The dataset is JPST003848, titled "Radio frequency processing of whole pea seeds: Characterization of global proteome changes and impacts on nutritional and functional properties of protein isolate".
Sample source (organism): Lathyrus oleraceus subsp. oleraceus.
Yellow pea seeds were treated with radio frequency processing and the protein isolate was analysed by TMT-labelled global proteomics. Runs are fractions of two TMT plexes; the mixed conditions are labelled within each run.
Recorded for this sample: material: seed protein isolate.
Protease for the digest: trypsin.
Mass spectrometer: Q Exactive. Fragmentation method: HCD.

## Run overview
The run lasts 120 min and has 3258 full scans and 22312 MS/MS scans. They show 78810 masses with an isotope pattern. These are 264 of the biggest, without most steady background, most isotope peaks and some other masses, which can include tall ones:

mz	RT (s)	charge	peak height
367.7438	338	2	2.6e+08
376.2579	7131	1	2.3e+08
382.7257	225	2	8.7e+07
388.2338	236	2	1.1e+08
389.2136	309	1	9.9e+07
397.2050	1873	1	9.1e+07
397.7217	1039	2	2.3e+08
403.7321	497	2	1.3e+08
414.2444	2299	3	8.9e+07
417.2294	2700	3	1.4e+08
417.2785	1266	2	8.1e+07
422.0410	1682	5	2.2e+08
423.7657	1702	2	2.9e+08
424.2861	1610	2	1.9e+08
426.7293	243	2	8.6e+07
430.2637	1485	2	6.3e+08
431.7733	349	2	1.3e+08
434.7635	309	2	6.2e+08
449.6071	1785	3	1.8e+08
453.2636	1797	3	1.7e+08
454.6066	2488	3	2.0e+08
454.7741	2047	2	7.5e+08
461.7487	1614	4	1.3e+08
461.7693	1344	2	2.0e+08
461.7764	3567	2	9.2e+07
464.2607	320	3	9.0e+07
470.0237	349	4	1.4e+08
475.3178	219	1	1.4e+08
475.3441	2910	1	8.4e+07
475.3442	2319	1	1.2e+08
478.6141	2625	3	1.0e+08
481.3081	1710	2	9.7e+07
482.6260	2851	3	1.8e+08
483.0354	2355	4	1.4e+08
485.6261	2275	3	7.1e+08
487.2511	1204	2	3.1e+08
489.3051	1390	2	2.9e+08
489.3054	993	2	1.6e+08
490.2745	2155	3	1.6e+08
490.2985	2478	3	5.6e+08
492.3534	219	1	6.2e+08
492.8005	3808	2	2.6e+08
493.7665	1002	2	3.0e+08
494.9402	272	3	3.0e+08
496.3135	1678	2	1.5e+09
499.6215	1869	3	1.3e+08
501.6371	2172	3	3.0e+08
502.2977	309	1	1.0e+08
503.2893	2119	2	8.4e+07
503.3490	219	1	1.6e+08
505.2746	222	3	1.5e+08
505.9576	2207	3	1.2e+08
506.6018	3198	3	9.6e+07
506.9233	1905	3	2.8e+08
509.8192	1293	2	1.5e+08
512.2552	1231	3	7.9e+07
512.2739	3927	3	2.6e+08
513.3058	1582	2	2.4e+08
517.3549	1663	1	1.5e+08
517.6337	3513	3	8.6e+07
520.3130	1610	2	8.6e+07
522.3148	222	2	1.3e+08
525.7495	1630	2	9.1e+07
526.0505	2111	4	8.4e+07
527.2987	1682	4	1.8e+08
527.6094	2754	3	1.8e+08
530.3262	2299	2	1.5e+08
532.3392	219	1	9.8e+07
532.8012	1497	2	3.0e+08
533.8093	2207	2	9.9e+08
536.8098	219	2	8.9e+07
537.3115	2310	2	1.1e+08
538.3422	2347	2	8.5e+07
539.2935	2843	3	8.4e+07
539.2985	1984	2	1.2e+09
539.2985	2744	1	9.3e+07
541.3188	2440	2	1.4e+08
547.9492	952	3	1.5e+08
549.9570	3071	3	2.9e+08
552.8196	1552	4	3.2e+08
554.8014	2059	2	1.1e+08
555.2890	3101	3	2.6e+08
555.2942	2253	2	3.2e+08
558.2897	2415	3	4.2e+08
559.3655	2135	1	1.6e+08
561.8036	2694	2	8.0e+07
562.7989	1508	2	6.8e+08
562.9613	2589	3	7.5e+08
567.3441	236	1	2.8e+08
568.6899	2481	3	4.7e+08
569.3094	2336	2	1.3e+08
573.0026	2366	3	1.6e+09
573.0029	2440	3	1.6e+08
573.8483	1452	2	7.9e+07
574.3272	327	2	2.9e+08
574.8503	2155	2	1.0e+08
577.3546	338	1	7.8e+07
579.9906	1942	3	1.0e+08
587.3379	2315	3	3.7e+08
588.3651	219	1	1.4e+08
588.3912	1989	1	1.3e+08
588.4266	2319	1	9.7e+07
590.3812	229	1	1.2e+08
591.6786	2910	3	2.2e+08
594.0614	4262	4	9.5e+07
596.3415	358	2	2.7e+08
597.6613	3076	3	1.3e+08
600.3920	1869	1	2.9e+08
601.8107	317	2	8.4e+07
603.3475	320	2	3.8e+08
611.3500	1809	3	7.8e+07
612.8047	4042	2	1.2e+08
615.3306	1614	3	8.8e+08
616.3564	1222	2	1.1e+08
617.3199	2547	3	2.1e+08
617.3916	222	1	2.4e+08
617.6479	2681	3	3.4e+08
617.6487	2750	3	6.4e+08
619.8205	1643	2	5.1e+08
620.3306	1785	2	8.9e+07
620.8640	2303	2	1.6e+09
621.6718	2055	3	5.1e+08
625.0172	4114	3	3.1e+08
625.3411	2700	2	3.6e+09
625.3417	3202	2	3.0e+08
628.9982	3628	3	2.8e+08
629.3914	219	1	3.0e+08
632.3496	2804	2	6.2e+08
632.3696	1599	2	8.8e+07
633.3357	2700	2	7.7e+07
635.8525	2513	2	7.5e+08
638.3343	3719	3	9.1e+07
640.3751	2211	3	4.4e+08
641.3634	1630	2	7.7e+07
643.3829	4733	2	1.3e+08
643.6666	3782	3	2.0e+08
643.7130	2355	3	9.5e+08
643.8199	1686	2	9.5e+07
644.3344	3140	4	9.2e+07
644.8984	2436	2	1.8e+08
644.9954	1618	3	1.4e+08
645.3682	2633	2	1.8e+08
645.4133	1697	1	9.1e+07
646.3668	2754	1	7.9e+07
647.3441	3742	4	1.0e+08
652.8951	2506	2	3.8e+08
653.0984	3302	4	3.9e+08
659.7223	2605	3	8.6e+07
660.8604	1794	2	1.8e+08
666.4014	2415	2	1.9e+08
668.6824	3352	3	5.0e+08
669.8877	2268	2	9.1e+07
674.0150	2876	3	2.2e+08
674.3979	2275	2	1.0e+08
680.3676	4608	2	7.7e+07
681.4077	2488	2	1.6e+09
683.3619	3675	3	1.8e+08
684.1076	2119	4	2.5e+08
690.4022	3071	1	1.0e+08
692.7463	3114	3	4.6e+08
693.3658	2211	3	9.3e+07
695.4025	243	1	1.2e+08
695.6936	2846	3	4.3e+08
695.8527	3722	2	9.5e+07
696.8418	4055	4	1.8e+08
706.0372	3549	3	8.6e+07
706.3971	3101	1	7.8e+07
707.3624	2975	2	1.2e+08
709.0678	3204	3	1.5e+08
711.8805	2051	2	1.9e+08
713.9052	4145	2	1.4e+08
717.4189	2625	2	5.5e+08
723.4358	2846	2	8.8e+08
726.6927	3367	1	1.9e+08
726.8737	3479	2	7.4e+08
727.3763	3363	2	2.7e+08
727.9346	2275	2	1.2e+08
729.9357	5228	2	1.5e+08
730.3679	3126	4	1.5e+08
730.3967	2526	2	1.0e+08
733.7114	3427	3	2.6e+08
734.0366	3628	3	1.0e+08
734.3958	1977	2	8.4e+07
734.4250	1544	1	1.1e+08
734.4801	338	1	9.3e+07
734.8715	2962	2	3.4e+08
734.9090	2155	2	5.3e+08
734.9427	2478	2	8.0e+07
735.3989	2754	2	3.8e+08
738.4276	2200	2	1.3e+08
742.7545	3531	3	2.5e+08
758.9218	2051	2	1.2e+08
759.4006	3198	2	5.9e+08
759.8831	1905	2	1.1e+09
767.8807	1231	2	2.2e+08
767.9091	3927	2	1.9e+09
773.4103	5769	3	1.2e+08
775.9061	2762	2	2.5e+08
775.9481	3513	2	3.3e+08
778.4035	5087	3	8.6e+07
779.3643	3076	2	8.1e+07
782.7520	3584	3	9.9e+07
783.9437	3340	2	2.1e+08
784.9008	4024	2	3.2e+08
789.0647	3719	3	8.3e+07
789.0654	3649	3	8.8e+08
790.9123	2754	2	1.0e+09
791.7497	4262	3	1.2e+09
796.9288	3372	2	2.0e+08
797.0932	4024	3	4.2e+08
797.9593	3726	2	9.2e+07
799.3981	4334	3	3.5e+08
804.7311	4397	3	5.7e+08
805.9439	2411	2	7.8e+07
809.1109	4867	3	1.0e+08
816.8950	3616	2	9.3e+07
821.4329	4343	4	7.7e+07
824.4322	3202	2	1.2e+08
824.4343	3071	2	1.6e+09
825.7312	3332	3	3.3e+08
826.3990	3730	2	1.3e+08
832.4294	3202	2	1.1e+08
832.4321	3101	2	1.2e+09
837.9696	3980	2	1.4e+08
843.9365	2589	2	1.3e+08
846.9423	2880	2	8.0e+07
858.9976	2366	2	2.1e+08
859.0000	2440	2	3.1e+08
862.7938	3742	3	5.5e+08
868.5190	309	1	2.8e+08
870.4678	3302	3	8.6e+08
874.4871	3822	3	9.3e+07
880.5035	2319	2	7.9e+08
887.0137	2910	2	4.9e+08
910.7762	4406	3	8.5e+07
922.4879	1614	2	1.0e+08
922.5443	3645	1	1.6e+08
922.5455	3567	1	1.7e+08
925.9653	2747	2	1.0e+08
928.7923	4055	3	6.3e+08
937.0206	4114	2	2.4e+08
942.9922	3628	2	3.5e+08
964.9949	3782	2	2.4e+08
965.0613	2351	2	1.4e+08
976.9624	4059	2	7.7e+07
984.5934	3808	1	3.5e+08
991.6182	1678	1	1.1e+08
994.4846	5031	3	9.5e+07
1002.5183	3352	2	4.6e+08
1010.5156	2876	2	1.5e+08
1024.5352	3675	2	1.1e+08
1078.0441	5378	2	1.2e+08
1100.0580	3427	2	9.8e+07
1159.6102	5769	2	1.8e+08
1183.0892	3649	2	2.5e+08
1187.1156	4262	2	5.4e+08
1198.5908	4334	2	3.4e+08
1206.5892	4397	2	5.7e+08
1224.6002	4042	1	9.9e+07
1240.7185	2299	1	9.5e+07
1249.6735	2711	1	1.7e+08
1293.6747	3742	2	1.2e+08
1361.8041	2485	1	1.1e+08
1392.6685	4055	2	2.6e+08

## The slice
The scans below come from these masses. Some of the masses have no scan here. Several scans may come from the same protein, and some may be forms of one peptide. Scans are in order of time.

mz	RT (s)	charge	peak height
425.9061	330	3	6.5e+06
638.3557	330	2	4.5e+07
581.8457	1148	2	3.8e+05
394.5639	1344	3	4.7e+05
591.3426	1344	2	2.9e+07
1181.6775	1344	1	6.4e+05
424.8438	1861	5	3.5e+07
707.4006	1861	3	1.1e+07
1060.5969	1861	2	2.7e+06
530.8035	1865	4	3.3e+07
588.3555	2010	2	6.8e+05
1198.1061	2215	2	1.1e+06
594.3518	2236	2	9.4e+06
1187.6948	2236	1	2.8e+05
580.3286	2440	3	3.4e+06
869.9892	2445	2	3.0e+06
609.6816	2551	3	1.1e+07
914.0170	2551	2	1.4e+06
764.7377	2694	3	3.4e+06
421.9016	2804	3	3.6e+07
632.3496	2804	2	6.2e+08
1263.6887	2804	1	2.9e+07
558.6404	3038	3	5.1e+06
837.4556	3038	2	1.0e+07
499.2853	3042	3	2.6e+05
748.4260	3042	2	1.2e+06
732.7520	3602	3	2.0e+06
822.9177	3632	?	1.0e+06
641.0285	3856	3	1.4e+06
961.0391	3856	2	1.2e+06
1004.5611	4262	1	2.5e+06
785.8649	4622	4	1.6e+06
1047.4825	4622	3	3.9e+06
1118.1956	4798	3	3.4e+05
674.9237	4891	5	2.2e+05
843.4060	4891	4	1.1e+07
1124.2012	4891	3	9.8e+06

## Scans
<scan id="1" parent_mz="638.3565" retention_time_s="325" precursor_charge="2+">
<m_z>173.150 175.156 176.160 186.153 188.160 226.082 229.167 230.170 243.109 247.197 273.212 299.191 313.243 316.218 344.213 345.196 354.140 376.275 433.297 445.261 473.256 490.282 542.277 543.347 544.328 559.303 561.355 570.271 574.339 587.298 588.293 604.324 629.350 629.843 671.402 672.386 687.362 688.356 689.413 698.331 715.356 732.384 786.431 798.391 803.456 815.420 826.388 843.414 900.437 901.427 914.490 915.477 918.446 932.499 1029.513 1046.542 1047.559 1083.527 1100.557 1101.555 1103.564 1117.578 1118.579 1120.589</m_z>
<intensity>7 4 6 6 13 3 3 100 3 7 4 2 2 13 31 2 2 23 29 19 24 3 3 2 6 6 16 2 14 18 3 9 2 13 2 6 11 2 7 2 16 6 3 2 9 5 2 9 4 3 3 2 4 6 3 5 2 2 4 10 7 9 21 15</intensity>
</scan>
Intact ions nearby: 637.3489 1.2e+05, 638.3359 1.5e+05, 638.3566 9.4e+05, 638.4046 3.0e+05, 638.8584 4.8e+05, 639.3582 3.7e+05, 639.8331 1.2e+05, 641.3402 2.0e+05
Rank 1: [TMT6plex]-NENQQGK[TMT6plex], 99%
Marked peaks:
376.275,y1
433.297,y2
561.355,y3
689.413,y4
803.456,y5
932.499,y6
344.213,b1
473.256,b2
587.298,b3
715.356,b4
843.414,b5
900.437,b6
543.347,y3-H2O
544.328,y3-NH3
671.402,y4-H2O
672.386,y4-NH3
786.431,y5-NH3
914.490,y6-H2O
915.477,y6-NH3
570.271,b3-NH3
698.331,b4-NH3
826.388,b5-NH3
316.218,a1
445.261,a2
559.303,a3
687.362,a4
815.420,a5
629.350,prec-H2O++
629.843,prec-NH3++
243.109,int NQ
230.170,intact tag

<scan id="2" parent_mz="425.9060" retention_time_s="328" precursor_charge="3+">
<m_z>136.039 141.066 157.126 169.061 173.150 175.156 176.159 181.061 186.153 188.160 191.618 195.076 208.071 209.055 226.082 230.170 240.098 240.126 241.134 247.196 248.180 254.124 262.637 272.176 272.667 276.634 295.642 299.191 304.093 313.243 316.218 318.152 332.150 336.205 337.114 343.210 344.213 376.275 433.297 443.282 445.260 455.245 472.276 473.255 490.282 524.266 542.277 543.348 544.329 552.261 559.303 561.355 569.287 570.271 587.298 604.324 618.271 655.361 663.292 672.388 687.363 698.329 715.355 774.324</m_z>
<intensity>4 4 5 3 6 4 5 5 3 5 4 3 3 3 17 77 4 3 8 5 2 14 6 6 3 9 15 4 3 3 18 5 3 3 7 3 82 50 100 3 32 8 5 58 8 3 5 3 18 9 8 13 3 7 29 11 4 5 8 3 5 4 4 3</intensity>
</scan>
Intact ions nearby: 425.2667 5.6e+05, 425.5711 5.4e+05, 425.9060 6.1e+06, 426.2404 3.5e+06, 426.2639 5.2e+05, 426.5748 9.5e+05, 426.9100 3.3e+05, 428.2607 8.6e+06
Same neutral mass as scan 1, in a different charge state and at about the same time. Recurring here: that scan's b1, b2, b3, b4, y1, y2 and y3.
Rank 1: [TMT6plex]-NENQQGK[TMT6plex], 99%
Marked peaks:
376.275,y1
433.297,y2
561.355,y3
344.213,b1
473.255,b2
587.298,b3
715.355,b4
543.348,y3-H2O
544.329,y3-NH3
272.667,y3-NH3++
672.388,y4-NH3
455.245,b2-H2O
569.287,b3-H2O
570.271,b3-NH3
698.329,b4-NH3
316.218,a1
445.260,a2
559.303,a3
687.363,a4
230.170,intact tag

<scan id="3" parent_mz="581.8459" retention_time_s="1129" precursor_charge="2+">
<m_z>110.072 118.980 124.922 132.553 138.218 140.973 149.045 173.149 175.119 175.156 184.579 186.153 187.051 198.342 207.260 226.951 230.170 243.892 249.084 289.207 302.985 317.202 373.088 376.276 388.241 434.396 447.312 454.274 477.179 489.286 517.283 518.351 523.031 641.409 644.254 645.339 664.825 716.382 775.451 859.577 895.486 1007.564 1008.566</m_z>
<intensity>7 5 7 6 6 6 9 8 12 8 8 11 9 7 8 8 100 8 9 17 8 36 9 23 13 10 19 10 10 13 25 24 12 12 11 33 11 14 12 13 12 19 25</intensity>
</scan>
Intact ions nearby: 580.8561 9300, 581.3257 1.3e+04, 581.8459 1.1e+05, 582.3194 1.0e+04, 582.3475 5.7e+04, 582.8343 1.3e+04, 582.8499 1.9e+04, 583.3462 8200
Rank 1: [TMT6plex]-SAEQAAK[TMT6plex], 99%
Marked peaks:
376.276,y1
447.312,y2
518.351,y3
775.451,y5
317.202,b1
388.241,b2
517.283,b3
645.339,b4
716.382,b5
289.207,a1
489.286,a3
230.170,intact tag

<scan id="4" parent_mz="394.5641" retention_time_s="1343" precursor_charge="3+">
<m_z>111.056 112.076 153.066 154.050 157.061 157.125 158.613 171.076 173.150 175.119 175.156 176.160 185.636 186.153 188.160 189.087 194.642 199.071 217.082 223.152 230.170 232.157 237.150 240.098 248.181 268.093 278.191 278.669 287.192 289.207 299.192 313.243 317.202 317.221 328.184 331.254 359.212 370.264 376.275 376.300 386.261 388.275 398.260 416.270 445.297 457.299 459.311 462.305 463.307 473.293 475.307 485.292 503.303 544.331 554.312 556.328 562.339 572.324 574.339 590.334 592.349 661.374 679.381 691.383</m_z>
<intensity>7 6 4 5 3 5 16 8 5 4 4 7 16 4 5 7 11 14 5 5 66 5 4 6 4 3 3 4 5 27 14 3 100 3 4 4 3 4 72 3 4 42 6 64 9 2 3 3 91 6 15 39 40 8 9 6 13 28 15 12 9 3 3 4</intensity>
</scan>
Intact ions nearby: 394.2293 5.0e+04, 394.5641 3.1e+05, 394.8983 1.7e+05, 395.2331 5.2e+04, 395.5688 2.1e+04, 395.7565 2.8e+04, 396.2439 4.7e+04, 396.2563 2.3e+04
Rank 1: [TMT6plex]-SVSSESK[TMT6plex], 99%
Marked peaks:
376.275,y1
463.307,y2
232.157,y2++
592.349,y3
679.381,y4
317.202,b1
416.270,b2
503.303,b3
590.334,b4
445.297,y2-H2O
223.152,y2-H2O++
574.339,y3-H2O
661.374,y4-H2O
398.260,b2-H2O
485.292,b3-H2O
572.324,b4-H2O
289.207,a1
388.275,a2
475.307,a3
562.339,a4
189.087,int SE-CO
199.071,int SE-H2O
217.082,int SE
230.170,intact tag

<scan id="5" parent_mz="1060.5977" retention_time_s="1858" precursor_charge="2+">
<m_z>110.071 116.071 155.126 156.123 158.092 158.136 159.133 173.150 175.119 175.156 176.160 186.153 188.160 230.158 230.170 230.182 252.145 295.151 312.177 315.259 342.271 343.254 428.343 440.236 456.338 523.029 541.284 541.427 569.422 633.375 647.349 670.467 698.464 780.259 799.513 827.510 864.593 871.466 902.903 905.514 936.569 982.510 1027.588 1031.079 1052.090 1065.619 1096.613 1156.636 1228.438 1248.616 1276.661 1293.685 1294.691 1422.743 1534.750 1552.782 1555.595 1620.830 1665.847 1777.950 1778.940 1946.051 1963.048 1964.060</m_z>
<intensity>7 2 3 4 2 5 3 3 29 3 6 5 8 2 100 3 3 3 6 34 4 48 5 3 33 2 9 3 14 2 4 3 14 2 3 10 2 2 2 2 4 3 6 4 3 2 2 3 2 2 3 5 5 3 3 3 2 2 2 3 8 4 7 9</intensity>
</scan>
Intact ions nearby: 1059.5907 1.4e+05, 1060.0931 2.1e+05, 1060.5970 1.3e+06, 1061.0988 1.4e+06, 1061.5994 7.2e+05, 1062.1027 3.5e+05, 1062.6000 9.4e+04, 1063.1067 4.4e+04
Rank 1: [TMT6plex]-ILLEEHEK[TMT6plex]ETQHR, 99%
Marked peaks:
175.119,y1
312.177,y2
440.236,y3
541.284,y4
1027.588,y6
1156.636,y7
1293.685,y8
647.349,y8++
1777.950,y12
343.254,b1
456.338,b2
569.422,b3
698.464,b4
827.510,b5
158.092,y1-NH3
295.151,y2-NH3
1276.661,y8-NH3
1534.750,y10-NH3
315.259,a1
428.343,a2
541.427,a3
670.467,a4
799.513,a5
1052.090,prec-NH3++
110.071,immonium H
230.170,intact tag
1294.691,y8 13C

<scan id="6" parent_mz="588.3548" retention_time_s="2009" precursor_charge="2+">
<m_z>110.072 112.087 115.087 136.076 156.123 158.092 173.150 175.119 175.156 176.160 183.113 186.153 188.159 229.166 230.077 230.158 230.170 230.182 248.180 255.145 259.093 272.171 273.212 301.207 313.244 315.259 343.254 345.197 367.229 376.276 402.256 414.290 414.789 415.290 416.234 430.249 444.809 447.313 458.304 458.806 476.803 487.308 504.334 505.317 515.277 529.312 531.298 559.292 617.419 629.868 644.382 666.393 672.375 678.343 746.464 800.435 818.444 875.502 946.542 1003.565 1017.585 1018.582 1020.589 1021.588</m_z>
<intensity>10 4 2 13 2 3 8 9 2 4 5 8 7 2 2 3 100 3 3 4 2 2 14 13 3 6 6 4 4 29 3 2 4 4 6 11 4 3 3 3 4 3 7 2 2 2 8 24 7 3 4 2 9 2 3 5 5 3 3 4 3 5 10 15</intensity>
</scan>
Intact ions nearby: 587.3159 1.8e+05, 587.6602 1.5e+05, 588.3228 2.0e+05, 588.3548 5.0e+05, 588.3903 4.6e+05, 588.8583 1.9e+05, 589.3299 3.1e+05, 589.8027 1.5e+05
Rank 1: [TMT6plex]-AEEVAAK[TMT6plex], 60%
Marked peaks:
376.276,y1
447.313,y2
617.419,y4
746.464,y5
875.502,y6
301.207,b1
430.249,b2
559.292,b3
800.435,b6
273.212,a1
402.256,a2
531.298,a3
230.170,intact tag

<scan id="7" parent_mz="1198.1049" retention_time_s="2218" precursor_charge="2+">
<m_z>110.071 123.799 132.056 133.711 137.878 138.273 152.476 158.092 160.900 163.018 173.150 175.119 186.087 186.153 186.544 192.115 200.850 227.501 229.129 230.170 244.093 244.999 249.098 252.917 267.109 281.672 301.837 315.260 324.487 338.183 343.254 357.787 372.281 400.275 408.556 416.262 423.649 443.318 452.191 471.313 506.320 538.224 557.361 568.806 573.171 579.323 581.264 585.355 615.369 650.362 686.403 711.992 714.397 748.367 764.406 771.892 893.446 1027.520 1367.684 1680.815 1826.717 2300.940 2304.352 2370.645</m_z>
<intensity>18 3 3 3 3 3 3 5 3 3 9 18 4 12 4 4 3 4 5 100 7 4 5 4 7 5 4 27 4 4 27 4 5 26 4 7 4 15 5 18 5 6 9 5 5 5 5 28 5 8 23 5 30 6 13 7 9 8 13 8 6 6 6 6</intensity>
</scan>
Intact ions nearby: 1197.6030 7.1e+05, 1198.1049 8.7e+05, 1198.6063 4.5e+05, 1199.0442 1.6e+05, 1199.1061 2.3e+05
Rank 1: [TMT6plex]-IGANEPSEHSIHENAYGLAR picked at isotope +1, 99%
Marked peaks:
175.119,y1
416.262,y4
579.323,y5
650.362,y6
764.406,y7
893.446,y8
1367.684,y12
1680.815,y15
343.254,b1
400.275,b2
471.313,b3
585.355,b4
714.397,b5
1027.520,b8
158.092,y1-NH3
229.129,y2-NH3
315.260,a1
372.281,a2
443.318,a3
557.361,a4
686.403,a5
186.087,int AN
244.093,int NE
249.098,int EH-H2O
267.109,int EH
338.183,int HSI
452.191,int HENA
538.224,int PSEHS
110.071,immonium H
230.170,intact tag

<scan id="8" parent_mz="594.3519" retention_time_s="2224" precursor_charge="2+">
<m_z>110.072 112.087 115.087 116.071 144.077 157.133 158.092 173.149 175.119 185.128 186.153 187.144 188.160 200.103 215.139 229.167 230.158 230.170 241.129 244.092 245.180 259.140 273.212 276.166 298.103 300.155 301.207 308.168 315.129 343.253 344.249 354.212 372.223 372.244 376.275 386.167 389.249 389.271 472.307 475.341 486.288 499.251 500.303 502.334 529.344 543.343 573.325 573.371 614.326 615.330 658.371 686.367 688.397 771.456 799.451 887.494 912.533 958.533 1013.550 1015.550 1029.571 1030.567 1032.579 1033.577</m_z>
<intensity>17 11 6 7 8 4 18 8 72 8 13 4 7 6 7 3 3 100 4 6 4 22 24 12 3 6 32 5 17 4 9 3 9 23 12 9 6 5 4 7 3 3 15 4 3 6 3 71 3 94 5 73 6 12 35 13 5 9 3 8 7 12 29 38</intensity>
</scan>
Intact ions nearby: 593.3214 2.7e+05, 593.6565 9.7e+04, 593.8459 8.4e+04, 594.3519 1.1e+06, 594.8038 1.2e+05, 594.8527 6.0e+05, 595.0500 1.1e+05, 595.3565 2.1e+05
Rank 1: [TMT6plex]-AAQDALLTR, 99%
Marked peaks:
175.119,y1
276.166,y2
389.249,y3
502.334,y4
573.371,y5
688.397,y6
887.494,y8
301.207,b1
372.244,b2
500.303,b3
615.330,b4
686.367,b5
799.451,b6
912.533,b7
158.092,y1-NH3
259.140,y2-NH3
372.223,y3-NH3
273.212,a1
344.249,a2
472.307,a3
658.371,a5
771.456,a6
157.133,int AL-CO
185.128,int AL
187.144,int LT-CO
200.103,int AQ
215.139,int LT
244.092,int QD
300.155,int DAL
315.129,int AQD
386.167,int AQDA
112.087,immonium R-NH3
230.170,intact tag

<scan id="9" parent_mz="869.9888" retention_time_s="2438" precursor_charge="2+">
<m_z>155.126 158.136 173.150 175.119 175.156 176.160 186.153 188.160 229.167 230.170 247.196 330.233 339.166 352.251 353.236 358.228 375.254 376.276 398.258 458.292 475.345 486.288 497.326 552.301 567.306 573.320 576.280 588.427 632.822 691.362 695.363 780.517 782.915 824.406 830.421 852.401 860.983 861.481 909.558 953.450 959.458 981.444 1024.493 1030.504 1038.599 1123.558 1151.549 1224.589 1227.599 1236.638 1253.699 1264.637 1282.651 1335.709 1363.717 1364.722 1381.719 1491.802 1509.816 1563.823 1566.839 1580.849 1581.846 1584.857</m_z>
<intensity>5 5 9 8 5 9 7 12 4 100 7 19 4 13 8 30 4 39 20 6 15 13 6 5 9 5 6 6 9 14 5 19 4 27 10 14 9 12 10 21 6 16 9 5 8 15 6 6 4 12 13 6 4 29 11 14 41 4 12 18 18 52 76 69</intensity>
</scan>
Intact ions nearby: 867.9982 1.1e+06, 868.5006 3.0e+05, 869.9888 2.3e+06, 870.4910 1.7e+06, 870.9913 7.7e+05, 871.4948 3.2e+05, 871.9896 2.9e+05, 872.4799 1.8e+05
Rank 1: none found

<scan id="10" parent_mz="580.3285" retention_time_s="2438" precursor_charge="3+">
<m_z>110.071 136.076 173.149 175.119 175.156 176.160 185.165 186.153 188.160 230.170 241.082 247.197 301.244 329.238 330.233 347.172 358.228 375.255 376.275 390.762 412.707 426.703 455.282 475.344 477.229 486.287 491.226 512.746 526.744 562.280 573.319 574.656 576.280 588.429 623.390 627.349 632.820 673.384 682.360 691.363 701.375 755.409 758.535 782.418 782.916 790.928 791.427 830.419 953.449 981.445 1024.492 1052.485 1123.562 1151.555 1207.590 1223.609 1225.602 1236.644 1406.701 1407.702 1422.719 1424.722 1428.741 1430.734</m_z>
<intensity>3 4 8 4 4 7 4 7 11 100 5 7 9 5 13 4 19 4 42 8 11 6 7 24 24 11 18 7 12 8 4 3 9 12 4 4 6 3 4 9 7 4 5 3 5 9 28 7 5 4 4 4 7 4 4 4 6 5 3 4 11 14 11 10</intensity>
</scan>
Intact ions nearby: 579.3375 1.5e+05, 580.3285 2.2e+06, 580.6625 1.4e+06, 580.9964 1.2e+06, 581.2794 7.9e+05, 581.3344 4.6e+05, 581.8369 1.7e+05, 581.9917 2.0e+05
Rank 1: unknown

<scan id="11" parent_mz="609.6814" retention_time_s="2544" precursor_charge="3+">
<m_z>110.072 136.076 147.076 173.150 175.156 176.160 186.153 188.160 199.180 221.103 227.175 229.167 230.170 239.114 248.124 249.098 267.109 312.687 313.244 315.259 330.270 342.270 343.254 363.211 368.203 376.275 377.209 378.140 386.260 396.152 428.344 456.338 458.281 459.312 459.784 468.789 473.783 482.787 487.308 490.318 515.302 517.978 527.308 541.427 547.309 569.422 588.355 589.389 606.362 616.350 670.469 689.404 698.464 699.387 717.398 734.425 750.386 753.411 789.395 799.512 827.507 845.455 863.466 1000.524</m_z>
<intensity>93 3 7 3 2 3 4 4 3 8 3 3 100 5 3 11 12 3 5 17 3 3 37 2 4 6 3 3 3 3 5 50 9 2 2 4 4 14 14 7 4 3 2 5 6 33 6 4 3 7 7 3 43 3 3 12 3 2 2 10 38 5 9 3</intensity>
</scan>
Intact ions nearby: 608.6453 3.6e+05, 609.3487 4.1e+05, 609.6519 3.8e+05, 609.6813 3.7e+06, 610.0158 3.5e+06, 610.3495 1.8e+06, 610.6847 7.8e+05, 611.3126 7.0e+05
Relative to scan 5, this peptide measures about 293.16 Da lighter. Recurring here: scan 5's b1, b2, b3, b4 and b5. Shifted by that mass: scan 5's y3 to 147.076 (y1 here), y4 to 248.124 (y2 here), y6 to 734.425 (y4 here), y7 to 863.466 (y5 here), y8 to 1000.524 (y6 here).
Rank 1: [TMT6plex]-ILLEEHEK[TMT6plex]ETQ, 99%
Marked peaks:
147.076,y1
248.124,y2
734.425,y4
863.466,y5
1000.524,y6
343.254,b1
456.338,b2
569.422,b3
698.464,b4
827.507,b5
482.787,b6++
547.309,b7++
717.398,y4-NH3
845.455,y5-H2O
473.783,b6-H2O++
315.259,a1
428.344,a2
541.427,a3
670.469,a4
799.512,a5
199.180,int LL-CO
227.175,int LL
239.114,int EH-CO
249.098,int EH-H2O
267.109,int EH
378.140,int EEH-H2O
396.152,int EEH
459.312,int EK[TMT6plex]-CO
487.308,int EK[TMT6plex]
588.355,int K[TMT6plex]ET
616.350,int EK[TMT6plex]E
753.411,int EHEK[TMT6plex]
110.072,immonium H
230.170,intact tag

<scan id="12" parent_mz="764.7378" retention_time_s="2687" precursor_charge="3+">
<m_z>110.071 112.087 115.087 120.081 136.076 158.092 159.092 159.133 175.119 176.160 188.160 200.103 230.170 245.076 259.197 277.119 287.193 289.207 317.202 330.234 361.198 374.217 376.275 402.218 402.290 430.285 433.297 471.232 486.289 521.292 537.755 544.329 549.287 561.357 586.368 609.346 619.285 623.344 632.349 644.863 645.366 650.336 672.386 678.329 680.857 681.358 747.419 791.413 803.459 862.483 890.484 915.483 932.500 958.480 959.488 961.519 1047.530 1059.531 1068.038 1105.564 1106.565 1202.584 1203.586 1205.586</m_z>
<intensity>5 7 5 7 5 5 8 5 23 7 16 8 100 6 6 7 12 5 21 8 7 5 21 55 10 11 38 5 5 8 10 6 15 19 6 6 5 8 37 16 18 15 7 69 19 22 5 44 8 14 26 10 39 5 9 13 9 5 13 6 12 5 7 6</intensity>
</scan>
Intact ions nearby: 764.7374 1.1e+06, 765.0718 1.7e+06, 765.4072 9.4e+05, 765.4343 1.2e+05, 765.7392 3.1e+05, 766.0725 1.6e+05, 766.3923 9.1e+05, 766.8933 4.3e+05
Compared with scan 1, the neutral mass is about 1016.49 Da heavier. The peaks in common include that scan's y1, y2, y3, y5 and y6.
Rank 1: [TMT6plex]-GDFELVAQRN[Deamidated]ENQQGK[TMT6plex], 99%
Marked peaks:
376.275,y1
433.297,y2
561.357,y3
803.459,y5
932.500,y6
1047.530,y7
287.193,b1
402.218,b2
549.287,b3
678.329,b4
791.413,b5
890.484,b6
961.519,b7
623.344,b9++
680.857,b10++
544.329,y3-NH3
672.386,y4-NH3
259.197,a1
521.292,a3
650.336,a4
862.483,a6
200.103,int AQ
245.076,int N[Deamidated]E
277.119,int FE
471.232,int AQRN[Deamidated]
112.087,immonium R-NH3
120.081,immonium F
230.170,intact tag
681.358,b10++ 13C

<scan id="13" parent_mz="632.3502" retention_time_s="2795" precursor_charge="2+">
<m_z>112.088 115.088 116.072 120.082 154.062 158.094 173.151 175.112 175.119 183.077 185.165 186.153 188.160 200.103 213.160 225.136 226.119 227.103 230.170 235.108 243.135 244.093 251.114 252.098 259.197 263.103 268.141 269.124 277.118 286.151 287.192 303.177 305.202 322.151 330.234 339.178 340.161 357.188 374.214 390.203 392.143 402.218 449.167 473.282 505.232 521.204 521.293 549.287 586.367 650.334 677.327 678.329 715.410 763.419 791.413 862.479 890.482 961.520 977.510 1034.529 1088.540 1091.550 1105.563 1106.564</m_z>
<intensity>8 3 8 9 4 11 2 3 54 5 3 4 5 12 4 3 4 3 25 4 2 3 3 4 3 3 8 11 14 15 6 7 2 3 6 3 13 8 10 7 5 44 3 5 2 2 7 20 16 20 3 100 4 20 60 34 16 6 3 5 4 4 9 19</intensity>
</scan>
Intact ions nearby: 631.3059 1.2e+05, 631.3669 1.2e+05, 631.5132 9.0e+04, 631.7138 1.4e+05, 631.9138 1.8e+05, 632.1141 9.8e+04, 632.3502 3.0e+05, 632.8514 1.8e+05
Relative to scan 12, this peptide measures about 1028.51 Da lighter. Shared peaks include that scan's b1, b2, b3, b4, b5, b6 and b7.
Rank 1: [TMT6plex]-GDFELVAQR, 99%
Marked peaks:
175.119,y1
303.177,y2
374.214,y3
473.282,y4
586.367,y5
715.410,y6
862.479,y7
977.510,y8
287.192,b1
402.218,b2
549.287,b3
678.329,b4
791.413,b5
890.482,b6
961.520,b7
158.094,y1-NH3
286.151,y2-NH3
357.188,y3-NH3
259.197,a1
521.293,a3
650.334,a4
763.419,a5
185.165,int LV-CO
200.103,int AQ
213.160,int LV
235.108,int DF-CO
243.135,int EL
263.103,int DF
277.118,int FE
390.203,int FEL
392.143,int DFE
505.232,int DFEL
112.088,immonium R-NH3
120.082,immonium F
230.170,intact tag

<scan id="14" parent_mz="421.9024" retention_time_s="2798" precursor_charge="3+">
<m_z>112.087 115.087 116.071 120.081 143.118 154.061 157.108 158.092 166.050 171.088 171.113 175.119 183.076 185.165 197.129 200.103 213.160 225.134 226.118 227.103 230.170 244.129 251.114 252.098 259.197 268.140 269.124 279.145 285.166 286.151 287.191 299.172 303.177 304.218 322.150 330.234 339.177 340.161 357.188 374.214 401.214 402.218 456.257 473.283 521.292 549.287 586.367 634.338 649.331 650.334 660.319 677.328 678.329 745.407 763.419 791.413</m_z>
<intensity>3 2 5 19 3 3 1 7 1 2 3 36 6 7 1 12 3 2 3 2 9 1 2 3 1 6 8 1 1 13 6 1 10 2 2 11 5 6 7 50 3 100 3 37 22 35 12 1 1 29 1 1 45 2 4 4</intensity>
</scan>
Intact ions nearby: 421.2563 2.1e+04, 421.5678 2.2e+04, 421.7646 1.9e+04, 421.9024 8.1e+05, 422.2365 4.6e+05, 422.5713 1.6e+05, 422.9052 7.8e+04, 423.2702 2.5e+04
The same neutral mass as scan 13, in a different charge state and at about the same time. The peaks in common include that scan's b3, b4, b5, y1, y2, y3, y4 and y5.
Rank 1: [TMT6plex]-GDFELVAQR, 99%
Marked peaks:
175.119,y1
303.177,y2
374.214,y3
473.283,y4
586.367,y5
287.191,b1
402.218,b2
549.287,b3
678.329,b4
791.413,b5
157.108,y1-H2O
158.092,y1-NH3
285.166,y2-H2O
286.151,y2-NH3
357.188,y3-NH3
456.257,y4-NH3
660.319,b4-H2O
259.197,a1
521.292,a3
650.334,a4
763.419,a5
143.118,int VA-CO
171.113,int VA
185.165,int LV-CO
200.103,int AQ
213.160,int LV
299.172,int VAQ
112.087,immonium R-NH3
120.081,immonium F
230.170,intact tag

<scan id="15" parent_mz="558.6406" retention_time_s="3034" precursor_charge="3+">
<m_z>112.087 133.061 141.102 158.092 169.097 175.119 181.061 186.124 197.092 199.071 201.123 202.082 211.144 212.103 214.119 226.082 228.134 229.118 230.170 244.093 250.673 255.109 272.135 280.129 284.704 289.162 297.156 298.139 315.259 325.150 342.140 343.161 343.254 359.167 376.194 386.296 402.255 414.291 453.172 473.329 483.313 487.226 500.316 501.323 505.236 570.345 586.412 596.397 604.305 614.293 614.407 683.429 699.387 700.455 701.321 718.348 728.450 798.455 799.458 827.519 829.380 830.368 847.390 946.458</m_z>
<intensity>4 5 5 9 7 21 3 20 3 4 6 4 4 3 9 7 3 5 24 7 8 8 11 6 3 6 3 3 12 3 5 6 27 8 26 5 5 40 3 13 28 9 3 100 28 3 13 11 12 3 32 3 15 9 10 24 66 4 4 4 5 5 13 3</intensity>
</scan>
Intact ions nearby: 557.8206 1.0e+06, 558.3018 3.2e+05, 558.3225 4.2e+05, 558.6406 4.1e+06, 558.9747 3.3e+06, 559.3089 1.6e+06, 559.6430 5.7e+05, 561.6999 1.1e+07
Rank 1: [TMT6plex]-LASINVENVESNR, 99%
Marked peaks:
175.119,y1
289.162,y2
376.194,y3
505.236,y4
604.305,y5
718.348,y6
847.390,y7
946.458,y8
343.254,b1
414.291,b2
501.323,b3
614.407,b4
728.450,b5
827.519,b6
158.092,y1-NH3
272.135,y2-NH3
359.167,y3-NH3
487.226,y4-H2O
701.321,y6-NH3
829.380,y7-H2O
830.368,y7-NH3
483.313,b3-H2O
596.397,b4-H2O
315.259,a1
386.296,a2
473.329,a3
586.412,a4
700.455,a5
186.124,int NV-CO
201.123,int SI
202.082,int SN
214.119,int NV
226.082,int EN-H2O
228.134,int IN
229.118,int VE
244.093,int EN
325.150,int NVE-H2O
343.161,int NVE
112.087,immonium R-NH3
230.170,intact tag

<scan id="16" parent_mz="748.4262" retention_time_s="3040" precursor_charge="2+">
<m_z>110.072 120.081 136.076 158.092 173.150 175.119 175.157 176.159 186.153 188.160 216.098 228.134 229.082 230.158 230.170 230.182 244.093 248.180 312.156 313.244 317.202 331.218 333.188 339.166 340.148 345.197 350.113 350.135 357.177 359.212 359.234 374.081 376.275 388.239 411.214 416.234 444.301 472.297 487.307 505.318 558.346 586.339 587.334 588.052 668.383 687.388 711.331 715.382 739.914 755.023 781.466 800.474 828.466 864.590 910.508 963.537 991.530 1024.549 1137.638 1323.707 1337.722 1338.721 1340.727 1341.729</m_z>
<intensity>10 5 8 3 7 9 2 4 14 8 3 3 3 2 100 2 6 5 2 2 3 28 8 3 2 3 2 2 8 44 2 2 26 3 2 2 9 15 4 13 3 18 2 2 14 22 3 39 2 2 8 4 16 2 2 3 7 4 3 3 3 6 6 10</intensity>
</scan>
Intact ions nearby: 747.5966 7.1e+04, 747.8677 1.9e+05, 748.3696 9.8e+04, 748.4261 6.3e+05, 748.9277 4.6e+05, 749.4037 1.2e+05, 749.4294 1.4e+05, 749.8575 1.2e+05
Rank 1: [TMT6plex]-ELNELYEK[TMT6plex], 99%
Marked peaks:
376.275,y1
505.318,y2
668.383,y3
781.466,y4
910.508,y5
1024.549,y6
1137.638,y7
359.212,b1
472.297,b2
586.339,b3
715.382,b4
828.466,b5
991.530,b6
487.307,y2-H2O
331.218,a1
444.301,a2
558.346,a3
687.388,a4
800.474,a5
963.537,a6
739.914,prec-NH3++
216.098,int NE-CO
228.134,int LN
244.093,int NE
339.166,int LNE-H2O
357.177,int LNE
136.076,immonium Y
230.170,intact tag

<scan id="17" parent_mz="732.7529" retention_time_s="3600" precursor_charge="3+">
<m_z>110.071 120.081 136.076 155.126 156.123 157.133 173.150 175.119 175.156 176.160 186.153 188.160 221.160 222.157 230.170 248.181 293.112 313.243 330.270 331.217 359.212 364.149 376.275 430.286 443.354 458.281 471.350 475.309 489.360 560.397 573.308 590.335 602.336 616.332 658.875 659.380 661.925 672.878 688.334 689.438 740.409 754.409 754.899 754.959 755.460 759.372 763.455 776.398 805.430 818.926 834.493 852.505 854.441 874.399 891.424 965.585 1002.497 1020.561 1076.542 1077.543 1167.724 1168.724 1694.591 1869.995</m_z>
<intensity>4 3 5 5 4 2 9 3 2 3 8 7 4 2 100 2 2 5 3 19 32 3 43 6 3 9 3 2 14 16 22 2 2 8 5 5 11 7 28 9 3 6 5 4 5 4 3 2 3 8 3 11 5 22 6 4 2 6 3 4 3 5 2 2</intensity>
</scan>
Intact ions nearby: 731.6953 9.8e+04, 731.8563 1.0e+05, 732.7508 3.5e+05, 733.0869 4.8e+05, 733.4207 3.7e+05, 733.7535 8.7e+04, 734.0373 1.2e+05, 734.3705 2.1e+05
Rank 1: [TMT6plex]-EVDDADK[TMT6plex]LYEAIK[TMT6plex], 99%
Marked peaks:
376.275,y1
489.360,y2
560.397,y3
689.438,y4
852.505,y5
965.585,y6
661.925,y7++
754.959,y9++
359.212,b1
458.281,b2
573.308,b3
688.334,b4
759.372,b5
874.399,b6
616.332,b7++
672.878,b8++
754.409,b9++
818.926,b10++
854.441,b11++
471.350,y2-H2O
834.493,y5-H2O
331.217,a1
430.286,a2
293.112,int YE
364.149,int YEA
763.455,int K[TMT6plex]LYE
136.076,immonium Y
230.170,intact tag
755.460,y9++ 13C

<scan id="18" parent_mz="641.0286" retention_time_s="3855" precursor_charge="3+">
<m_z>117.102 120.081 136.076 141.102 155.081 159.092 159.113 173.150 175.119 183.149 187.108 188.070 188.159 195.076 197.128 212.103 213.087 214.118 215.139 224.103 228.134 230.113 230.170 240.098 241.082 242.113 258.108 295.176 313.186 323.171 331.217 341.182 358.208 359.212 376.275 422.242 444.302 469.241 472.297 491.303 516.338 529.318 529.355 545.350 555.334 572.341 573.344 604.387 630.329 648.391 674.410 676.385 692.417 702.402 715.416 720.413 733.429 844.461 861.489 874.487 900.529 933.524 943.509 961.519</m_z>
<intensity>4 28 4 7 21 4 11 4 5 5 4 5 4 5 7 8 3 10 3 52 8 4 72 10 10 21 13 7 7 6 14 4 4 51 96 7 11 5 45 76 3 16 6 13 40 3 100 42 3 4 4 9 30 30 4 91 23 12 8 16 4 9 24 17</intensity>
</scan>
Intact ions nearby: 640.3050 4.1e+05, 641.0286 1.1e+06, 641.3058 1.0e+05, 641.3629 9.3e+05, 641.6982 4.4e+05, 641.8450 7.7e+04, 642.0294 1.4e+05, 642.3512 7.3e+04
Rank 1: [TMT6plex]-ELTFPGSVQEIDK[TMT6plex], 99%
Marked peaks:
376.275,y1
491.303,y2
604.387,y3
733.429,y4
861.489,y5
359.212,b1
472.297,b2
573.344,b3
720.413,b4
874.487,b6
961.519,b7
715.416,y4-H2O
844.461,y5-NH3
422.242,y5-H2O++
555.334,b3-H2O
702.402,b4-H2O
943.509,b7-H2O
331.217,a1
444.302,a2
545.350,a3
692.417,a4
933.524,a7
155.081,int PG
159.113,int SV-CO
187.108,int SV
197.128,int LT-H2O
215.139,int LT
224.103,int PGS-H2O
228.134,int VQ
230.113,int QE-CO
240.098,int QE-H2O
242.113,int PGS
258.108,int QE
341.182,int PGSV
469.241,int PGSVQ
120.081,immonium F
230.170,intact tag

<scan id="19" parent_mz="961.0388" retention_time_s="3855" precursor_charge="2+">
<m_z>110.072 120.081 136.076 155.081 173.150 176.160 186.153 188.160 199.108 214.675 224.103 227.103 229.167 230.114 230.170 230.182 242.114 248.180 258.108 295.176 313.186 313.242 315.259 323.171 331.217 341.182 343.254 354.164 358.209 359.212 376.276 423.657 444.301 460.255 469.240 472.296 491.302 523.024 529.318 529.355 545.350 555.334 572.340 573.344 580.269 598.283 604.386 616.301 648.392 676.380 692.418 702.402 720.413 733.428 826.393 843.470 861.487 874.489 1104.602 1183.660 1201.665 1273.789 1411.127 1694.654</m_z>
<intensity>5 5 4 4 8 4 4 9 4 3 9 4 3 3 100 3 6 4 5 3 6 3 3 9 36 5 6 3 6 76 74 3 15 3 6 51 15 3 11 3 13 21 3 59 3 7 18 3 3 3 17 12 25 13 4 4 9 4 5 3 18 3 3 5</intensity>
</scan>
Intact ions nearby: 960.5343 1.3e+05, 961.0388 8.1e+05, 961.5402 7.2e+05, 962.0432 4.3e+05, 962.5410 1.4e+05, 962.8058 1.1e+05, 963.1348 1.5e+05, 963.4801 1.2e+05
Same neutral mass as scan 18, at another charge and at about the same time. Shared peaks include scan 18's b3, b4, b6, y1, y2, y3, y4 and y5.
Rank 1: [TMT6plex]-ELTFPGSVQEIDK[TMT6plex], 99%
Marked peaks:
376.276,y1
491.302,y2
604.386,y3
733.428,y4
861.487,y5
1104.602,y8
1201.665,y9
359.212,b1
472.296,b2
573.344,b3
720.413,b4
874.489,b6
843.470,y5-H2O
1183.660,y9-H2O
555.334,b3-H2O
702.402,b4-H2O
331.217,a1
444.301,a2
545.350,a3
692.418,a4
155.081,int PG
224.103,int PGS-H2O
230.114,int QE-CO
242.114,int PGS
258.108,int QE
341.182,int PGSV
469.240,int PGSVQ
598.283,int PGSVQE
120.081,immonium F
230.170,intact tag

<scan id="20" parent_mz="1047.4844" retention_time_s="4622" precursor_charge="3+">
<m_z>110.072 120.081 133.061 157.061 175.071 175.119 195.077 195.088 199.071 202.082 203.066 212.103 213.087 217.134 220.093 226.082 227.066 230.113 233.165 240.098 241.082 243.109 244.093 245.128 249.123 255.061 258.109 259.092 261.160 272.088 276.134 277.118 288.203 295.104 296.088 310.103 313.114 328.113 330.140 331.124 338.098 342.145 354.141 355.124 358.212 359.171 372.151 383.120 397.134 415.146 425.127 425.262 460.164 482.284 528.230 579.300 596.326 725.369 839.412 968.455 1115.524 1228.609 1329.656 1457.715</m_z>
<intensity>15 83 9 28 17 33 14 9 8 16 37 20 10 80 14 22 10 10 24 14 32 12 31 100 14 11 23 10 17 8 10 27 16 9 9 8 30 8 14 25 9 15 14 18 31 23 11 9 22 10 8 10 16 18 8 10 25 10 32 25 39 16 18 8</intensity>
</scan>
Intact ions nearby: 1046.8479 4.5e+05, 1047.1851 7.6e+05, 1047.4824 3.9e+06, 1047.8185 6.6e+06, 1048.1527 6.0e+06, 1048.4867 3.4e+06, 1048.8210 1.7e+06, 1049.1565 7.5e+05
Rank 1: SDQENPFIFESNQFQTLFENENGHIR, 99%
Marked peaks:
175.119,y1
288.203,y2
425.262,y3
482.284,y4
596.326,y5
725.369,y6
839.412,y7
968.455,y8
1115.524,y9
1228.609,y10
1329.656,y11
1457.715,y12
203.066,b2
331.124,b3
460.164,b4
579.300,y5-NH3
313.114,b3-H2O
175.071,a2
330.140,int SNQ
354.141,int QEN-H2O
358.212,int PFI
359.171,int NPF
372.151,int QEN
110.072,immonium H
120.081,immonium F

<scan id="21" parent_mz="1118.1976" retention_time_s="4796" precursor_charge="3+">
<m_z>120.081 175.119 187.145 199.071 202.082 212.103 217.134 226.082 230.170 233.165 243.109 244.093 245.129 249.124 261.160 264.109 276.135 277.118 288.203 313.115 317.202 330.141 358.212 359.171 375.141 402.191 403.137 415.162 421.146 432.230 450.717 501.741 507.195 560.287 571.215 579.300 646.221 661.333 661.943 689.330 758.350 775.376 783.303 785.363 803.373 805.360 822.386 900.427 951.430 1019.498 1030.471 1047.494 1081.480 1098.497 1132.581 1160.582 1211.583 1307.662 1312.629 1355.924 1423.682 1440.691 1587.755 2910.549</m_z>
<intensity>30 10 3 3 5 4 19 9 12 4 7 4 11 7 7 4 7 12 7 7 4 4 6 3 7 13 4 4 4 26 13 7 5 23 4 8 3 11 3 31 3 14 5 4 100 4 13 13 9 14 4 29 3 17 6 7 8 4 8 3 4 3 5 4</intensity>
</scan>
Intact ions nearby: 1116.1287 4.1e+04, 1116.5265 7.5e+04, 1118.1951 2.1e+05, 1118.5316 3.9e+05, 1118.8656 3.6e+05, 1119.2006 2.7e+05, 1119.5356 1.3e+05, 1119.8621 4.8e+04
Rank 1: [TMT6plex]-SDQENPFIFESNQFQTLFENEN[Ammonia-loss]GHIR, 60% / [TMT6plex]-SDQENPFIFESNQFQTLFEN[Ammonia-loss]ENGHIR, 10%
Marked peaks, taking the likeliest candidate:
175.119,y1
288.203,y2
579.300,y5
822.386,y7
951.430,y8
1098.497,y9
1211.583,y10
1312.629,y11
1440.691,y12
1587.755,y13
317.202,b1
432.230,b2
560.287,b3
689.330,b4
803.373,b5
900.427,b6
1047.494,b7
1160.582,b8
805.360,y7-NH3
1081.480,y9-NH3
785.363,b5-H2O
1030.471,b7-NH3
661.333,a4
775.376,a5
1019.498,a7
1132.581,a8
202.082,int SN
212.103,int NP
217.134,int PF-CO
233.165,int FI-CO
243.109,int NQ
244.093,int DQ
245.129,int PF
249.124,int FE-CO
261.160,int FI
276.135,int QF
277.118,int FE
330.141,int SNQ
358.212,int PFI
359.171,int NPF
421.146,int EN[Ammonia-loss]GH
120.081,immonium F
230.170,intact tag

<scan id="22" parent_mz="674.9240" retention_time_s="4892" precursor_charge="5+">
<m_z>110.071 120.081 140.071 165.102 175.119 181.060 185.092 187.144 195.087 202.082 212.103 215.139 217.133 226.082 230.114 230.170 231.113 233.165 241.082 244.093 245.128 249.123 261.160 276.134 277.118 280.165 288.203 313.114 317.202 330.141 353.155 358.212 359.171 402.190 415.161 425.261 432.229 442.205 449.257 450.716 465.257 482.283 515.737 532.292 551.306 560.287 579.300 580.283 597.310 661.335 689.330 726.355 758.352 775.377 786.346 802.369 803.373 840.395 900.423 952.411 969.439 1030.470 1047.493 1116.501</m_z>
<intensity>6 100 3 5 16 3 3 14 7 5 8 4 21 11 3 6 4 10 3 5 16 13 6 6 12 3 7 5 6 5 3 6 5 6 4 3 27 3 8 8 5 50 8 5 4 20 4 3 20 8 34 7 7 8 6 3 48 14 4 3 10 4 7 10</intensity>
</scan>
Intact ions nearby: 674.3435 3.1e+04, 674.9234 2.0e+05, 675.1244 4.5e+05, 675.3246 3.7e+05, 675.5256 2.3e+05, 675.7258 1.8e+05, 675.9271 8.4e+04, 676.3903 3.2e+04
Relative to scan 20, this peptide measures about 230.15 Da heavier. Shared peaks include that scan's y1, y2, y3 and y4.
Rank 1: [TMT6plex]-SDQENPFIFESNQFQTLFENEN[Deamidated]GHIR, 99%
Marked peaks:
175.119,y1
288.203,y2
425.261,y3
482.283,y4
597.310,y5
726.355,y6
840.395,y7
969.439,y8
1116.501,y9
317.202,b1
432.229,b2
560.287,b3
689.330,b4
803.373,b5
900.423,b6
1047.493,b7
465.257,y4-NH3
580.283,y5-NH3
952.411,y8-NH3
786.346,b5-NH3
1030.470,b7-NH3
532.292,a3
661.335,a4
775.377,a5
187.144,int TL-CO
195.087,int GH
202.082,int SN
212.103,int NP
215.139,int TL
217.133,int PF-CO
230.114,int QT
233.165,int FI-CO
244.093,int DQ
245.128,int PF
249.123,int FE-CO
261.160,int FI
276.134,int QF
277.118,int FE
330.141,int SNQ
358.212,int PFI
359.171,int NPF
110.071,immonium H
120.081,immonium F
230.170,intact tag

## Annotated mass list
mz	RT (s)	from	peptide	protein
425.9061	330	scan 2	[TMT6plex]-NENQQGK[TMT6plex]	Cupin type-1 domain-containing protein (A0A9D4X1R0)
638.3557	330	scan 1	[TMT6plex]-NENQQGK[TMT6plex]	Cupin type-1 domain-containing protein (A0A9D4X1R0)
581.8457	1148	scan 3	[TMT6plex]-SAEQAAK[TMT6plex]	Monodehydroascorbate reductase (Q40977)
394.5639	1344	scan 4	[TMT6plex]-SVSSESK[TMT6plex]	Cupin type-1 domain-containing protein (A0A9D4X1R0)
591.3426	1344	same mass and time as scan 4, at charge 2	[TMT6plex]-SVSSESK[TMT6plex]	Cupin type-1 domain-containing protein (A0A9D4X1R0)
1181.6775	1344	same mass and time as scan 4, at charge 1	[TMT6plex]-SVSSESK[TMT6plex]	Cupin type-1 domain-containing protein (A0A9D4X1R0)
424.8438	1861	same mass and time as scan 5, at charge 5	[TMT6plex]-ILLEEHEK[TMT6plex]ETQHR	Cupin type-1 domain-containing protein (A0A9D4X1R0)
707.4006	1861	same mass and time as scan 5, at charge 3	[TMT6plex]-ILLEEHEK[TMT6plex]ETQHR	Cupin type-1 domain-containing protein (A0A9D4X1R0)
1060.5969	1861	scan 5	[TMT6plex]-ILLEEHEK[TMT6plex]ETQHR	Cupin type-1 domain-containing protein (A0A9D4X1R0)
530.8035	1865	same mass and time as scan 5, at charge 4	[TMT6plex]-ILLEEHEK[TMT6plex]ETQHR	Cupin type-1 domain-containing protein (A0A9D4X1R0)
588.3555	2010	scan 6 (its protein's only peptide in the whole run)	[TMT6plex]-AEEVAAK[TMT6plex] (uncertain)	Remorin (A0A9D4WFA4), if the peptide is right (rests on one peptide)
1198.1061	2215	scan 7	[TMT6plex]-IGANEPSEHSIHENAYGLAR picked at isotope +1	Fructose-bisphosphate aldolase, cytoplasmic isozyme 2 (P46257)
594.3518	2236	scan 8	[TMT6plex]-AAQDALLTR	Fructose-bisphosphate aldolase, cytoplasmic isozyme 2 (P46257)
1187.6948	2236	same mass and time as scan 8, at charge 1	[TMT6plex]-AAQDALLTR	Fructose-bisphosphate aldolase, cytoplasmic isozyme 2 (P46257)
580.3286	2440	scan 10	not assigned	-
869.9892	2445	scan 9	not assigned	-
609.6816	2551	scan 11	[TMT6plex]-ILLEEHEK[TMT6plex]ETQ	Cupin type-1 domain-containing protein (A0A9D4X1R0)
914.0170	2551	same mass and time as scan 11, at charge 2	[TMT6plex]-ILLEEHEK[TMT6plex]ETQ	Cupin type-1 domain-containing protein (A0A9D4X1R0)
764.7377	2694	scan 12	[TMT6plex]-GDFELVAQRN[Deamidated]ENQQGK[TMT6plex]	Cupin type-1 domain-containing protein (A0A9D4X1R0)
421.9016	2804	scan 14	[TMT6plex]-GDFELVAQR	Cupin type-1 domain-containing protein (A0A9D4X1R0)
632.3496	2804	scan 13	[TMT6plex]-GDFELVAQR	Cupin type-1 domain-containing protein (A0A9D4X1R0)
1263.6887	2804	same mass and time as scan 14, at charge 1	[TMT6plex]-GDFELVAQR	Cupin type-1 domain-containing protein (A0A9D4X1R0)
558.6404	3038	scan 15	[TMT6plex]-LASINVENVESNR	a variant or close relative of Fructose-bisphosphate aldolase, cytoplasmic isozyme 2 (P46257)
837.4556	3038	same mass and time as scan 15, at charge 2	[TMT6plex]-LASINVENVESNR	a variant or close relative of Fructose-bisphosphate aldolase, cytoplasmic isozyme 2 (P46257)
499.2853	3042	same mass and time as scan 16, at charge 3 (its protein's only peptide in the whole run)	[TMT6plex]-ELNELYEK[TMT6plex]	Glutathione peroxidase (A0A9D4ZU71) (rests on one peptide)
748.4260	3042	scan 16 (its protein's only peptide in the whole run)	[TMT6plex]-ELNELYEK[TMT6plex]	Glutathione peroxidase (A0A9D4ZU71) (rests on one peptide)
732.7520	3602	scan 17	[TMT6plex]-EVDDADK[TMT6plex]LYEAIK[TMT6plex]	Monodehydroascorbate reductase (Q40977)
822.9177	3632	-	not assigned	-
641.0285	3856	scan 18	[TMT6plex]-ELTFPGSVQEIDK[TMT6plex]	Cupin type-1 domain-containing protein (A0A9D4X1R0)
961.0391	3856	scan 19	[TMT6plex]-ELTFPGSVQEIDK[TMT6plex]	Cupin type-1 domain-containing protein (A0A9D4X1R0)
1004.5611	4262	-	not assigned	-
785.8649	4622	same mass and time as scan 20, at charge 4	SDQENPFIFESNQFQTLFENENGHIR	Cupin type-1 domain-containing protein (A0A9D4X1R0)
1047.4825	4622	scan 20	SDQENPFIFESNQFQTLFENENGHIR	Cupin type-1 domain-containing protein (A0A9D4X1R0)
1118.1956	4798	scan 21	[TMT6plex]-SDQENPFIFESNQFQTLFENEN[Ammonia-loss]GHIR (uncertain)	Cupin type-1 domain-containing protein (A0A9D4X1R0), if the peptide is right
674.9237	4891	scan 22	[TMT6plex]-SDQENPFIFESNQFQTLFENEN[Deamidated]GHIR	Cupin type-1 domain-containing protein (A0A9D4X1R0)
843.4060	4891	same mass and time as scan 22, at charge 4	[TMT6plex]-SDQENPFIFESNQFQTLFENEN[Deamidated]GHIR	Cupin type-1 domain-containing protein (A0A9D4X1R0)
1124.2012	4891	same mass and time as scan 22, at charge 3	[TMT6plex]-SDQENPFIFESNQFQTLFENEN[Deamidated]GHIR	Cupin type-1 domain-containing protein (A0A9D4X1R0)

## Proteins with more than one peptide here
- Scans 1, 2, 4, 5, 11, 12, 13, 14, 18, 19, 20 and 22: 8 peptides of Cupin type-1 domain-containing protein (KIW84_056028, A0A9D4X1R0). These scans cover residues 30-55, 196-208, 246-252, 318-333 and 415-427 of its 463 residues. Scan 21 may belong here too.
- Scans 3 and 17: 2 peptides of Monodehydroascorbate reductase (Q40977). These scans cover residues 146-158 and 320-326 of its 433 residues.
- Scans 7, 8 and 15: 3 peptides of Fructose-bisphosphate aldolase, cytoplasmic isozyme 2 (P46257) or of its close relatives.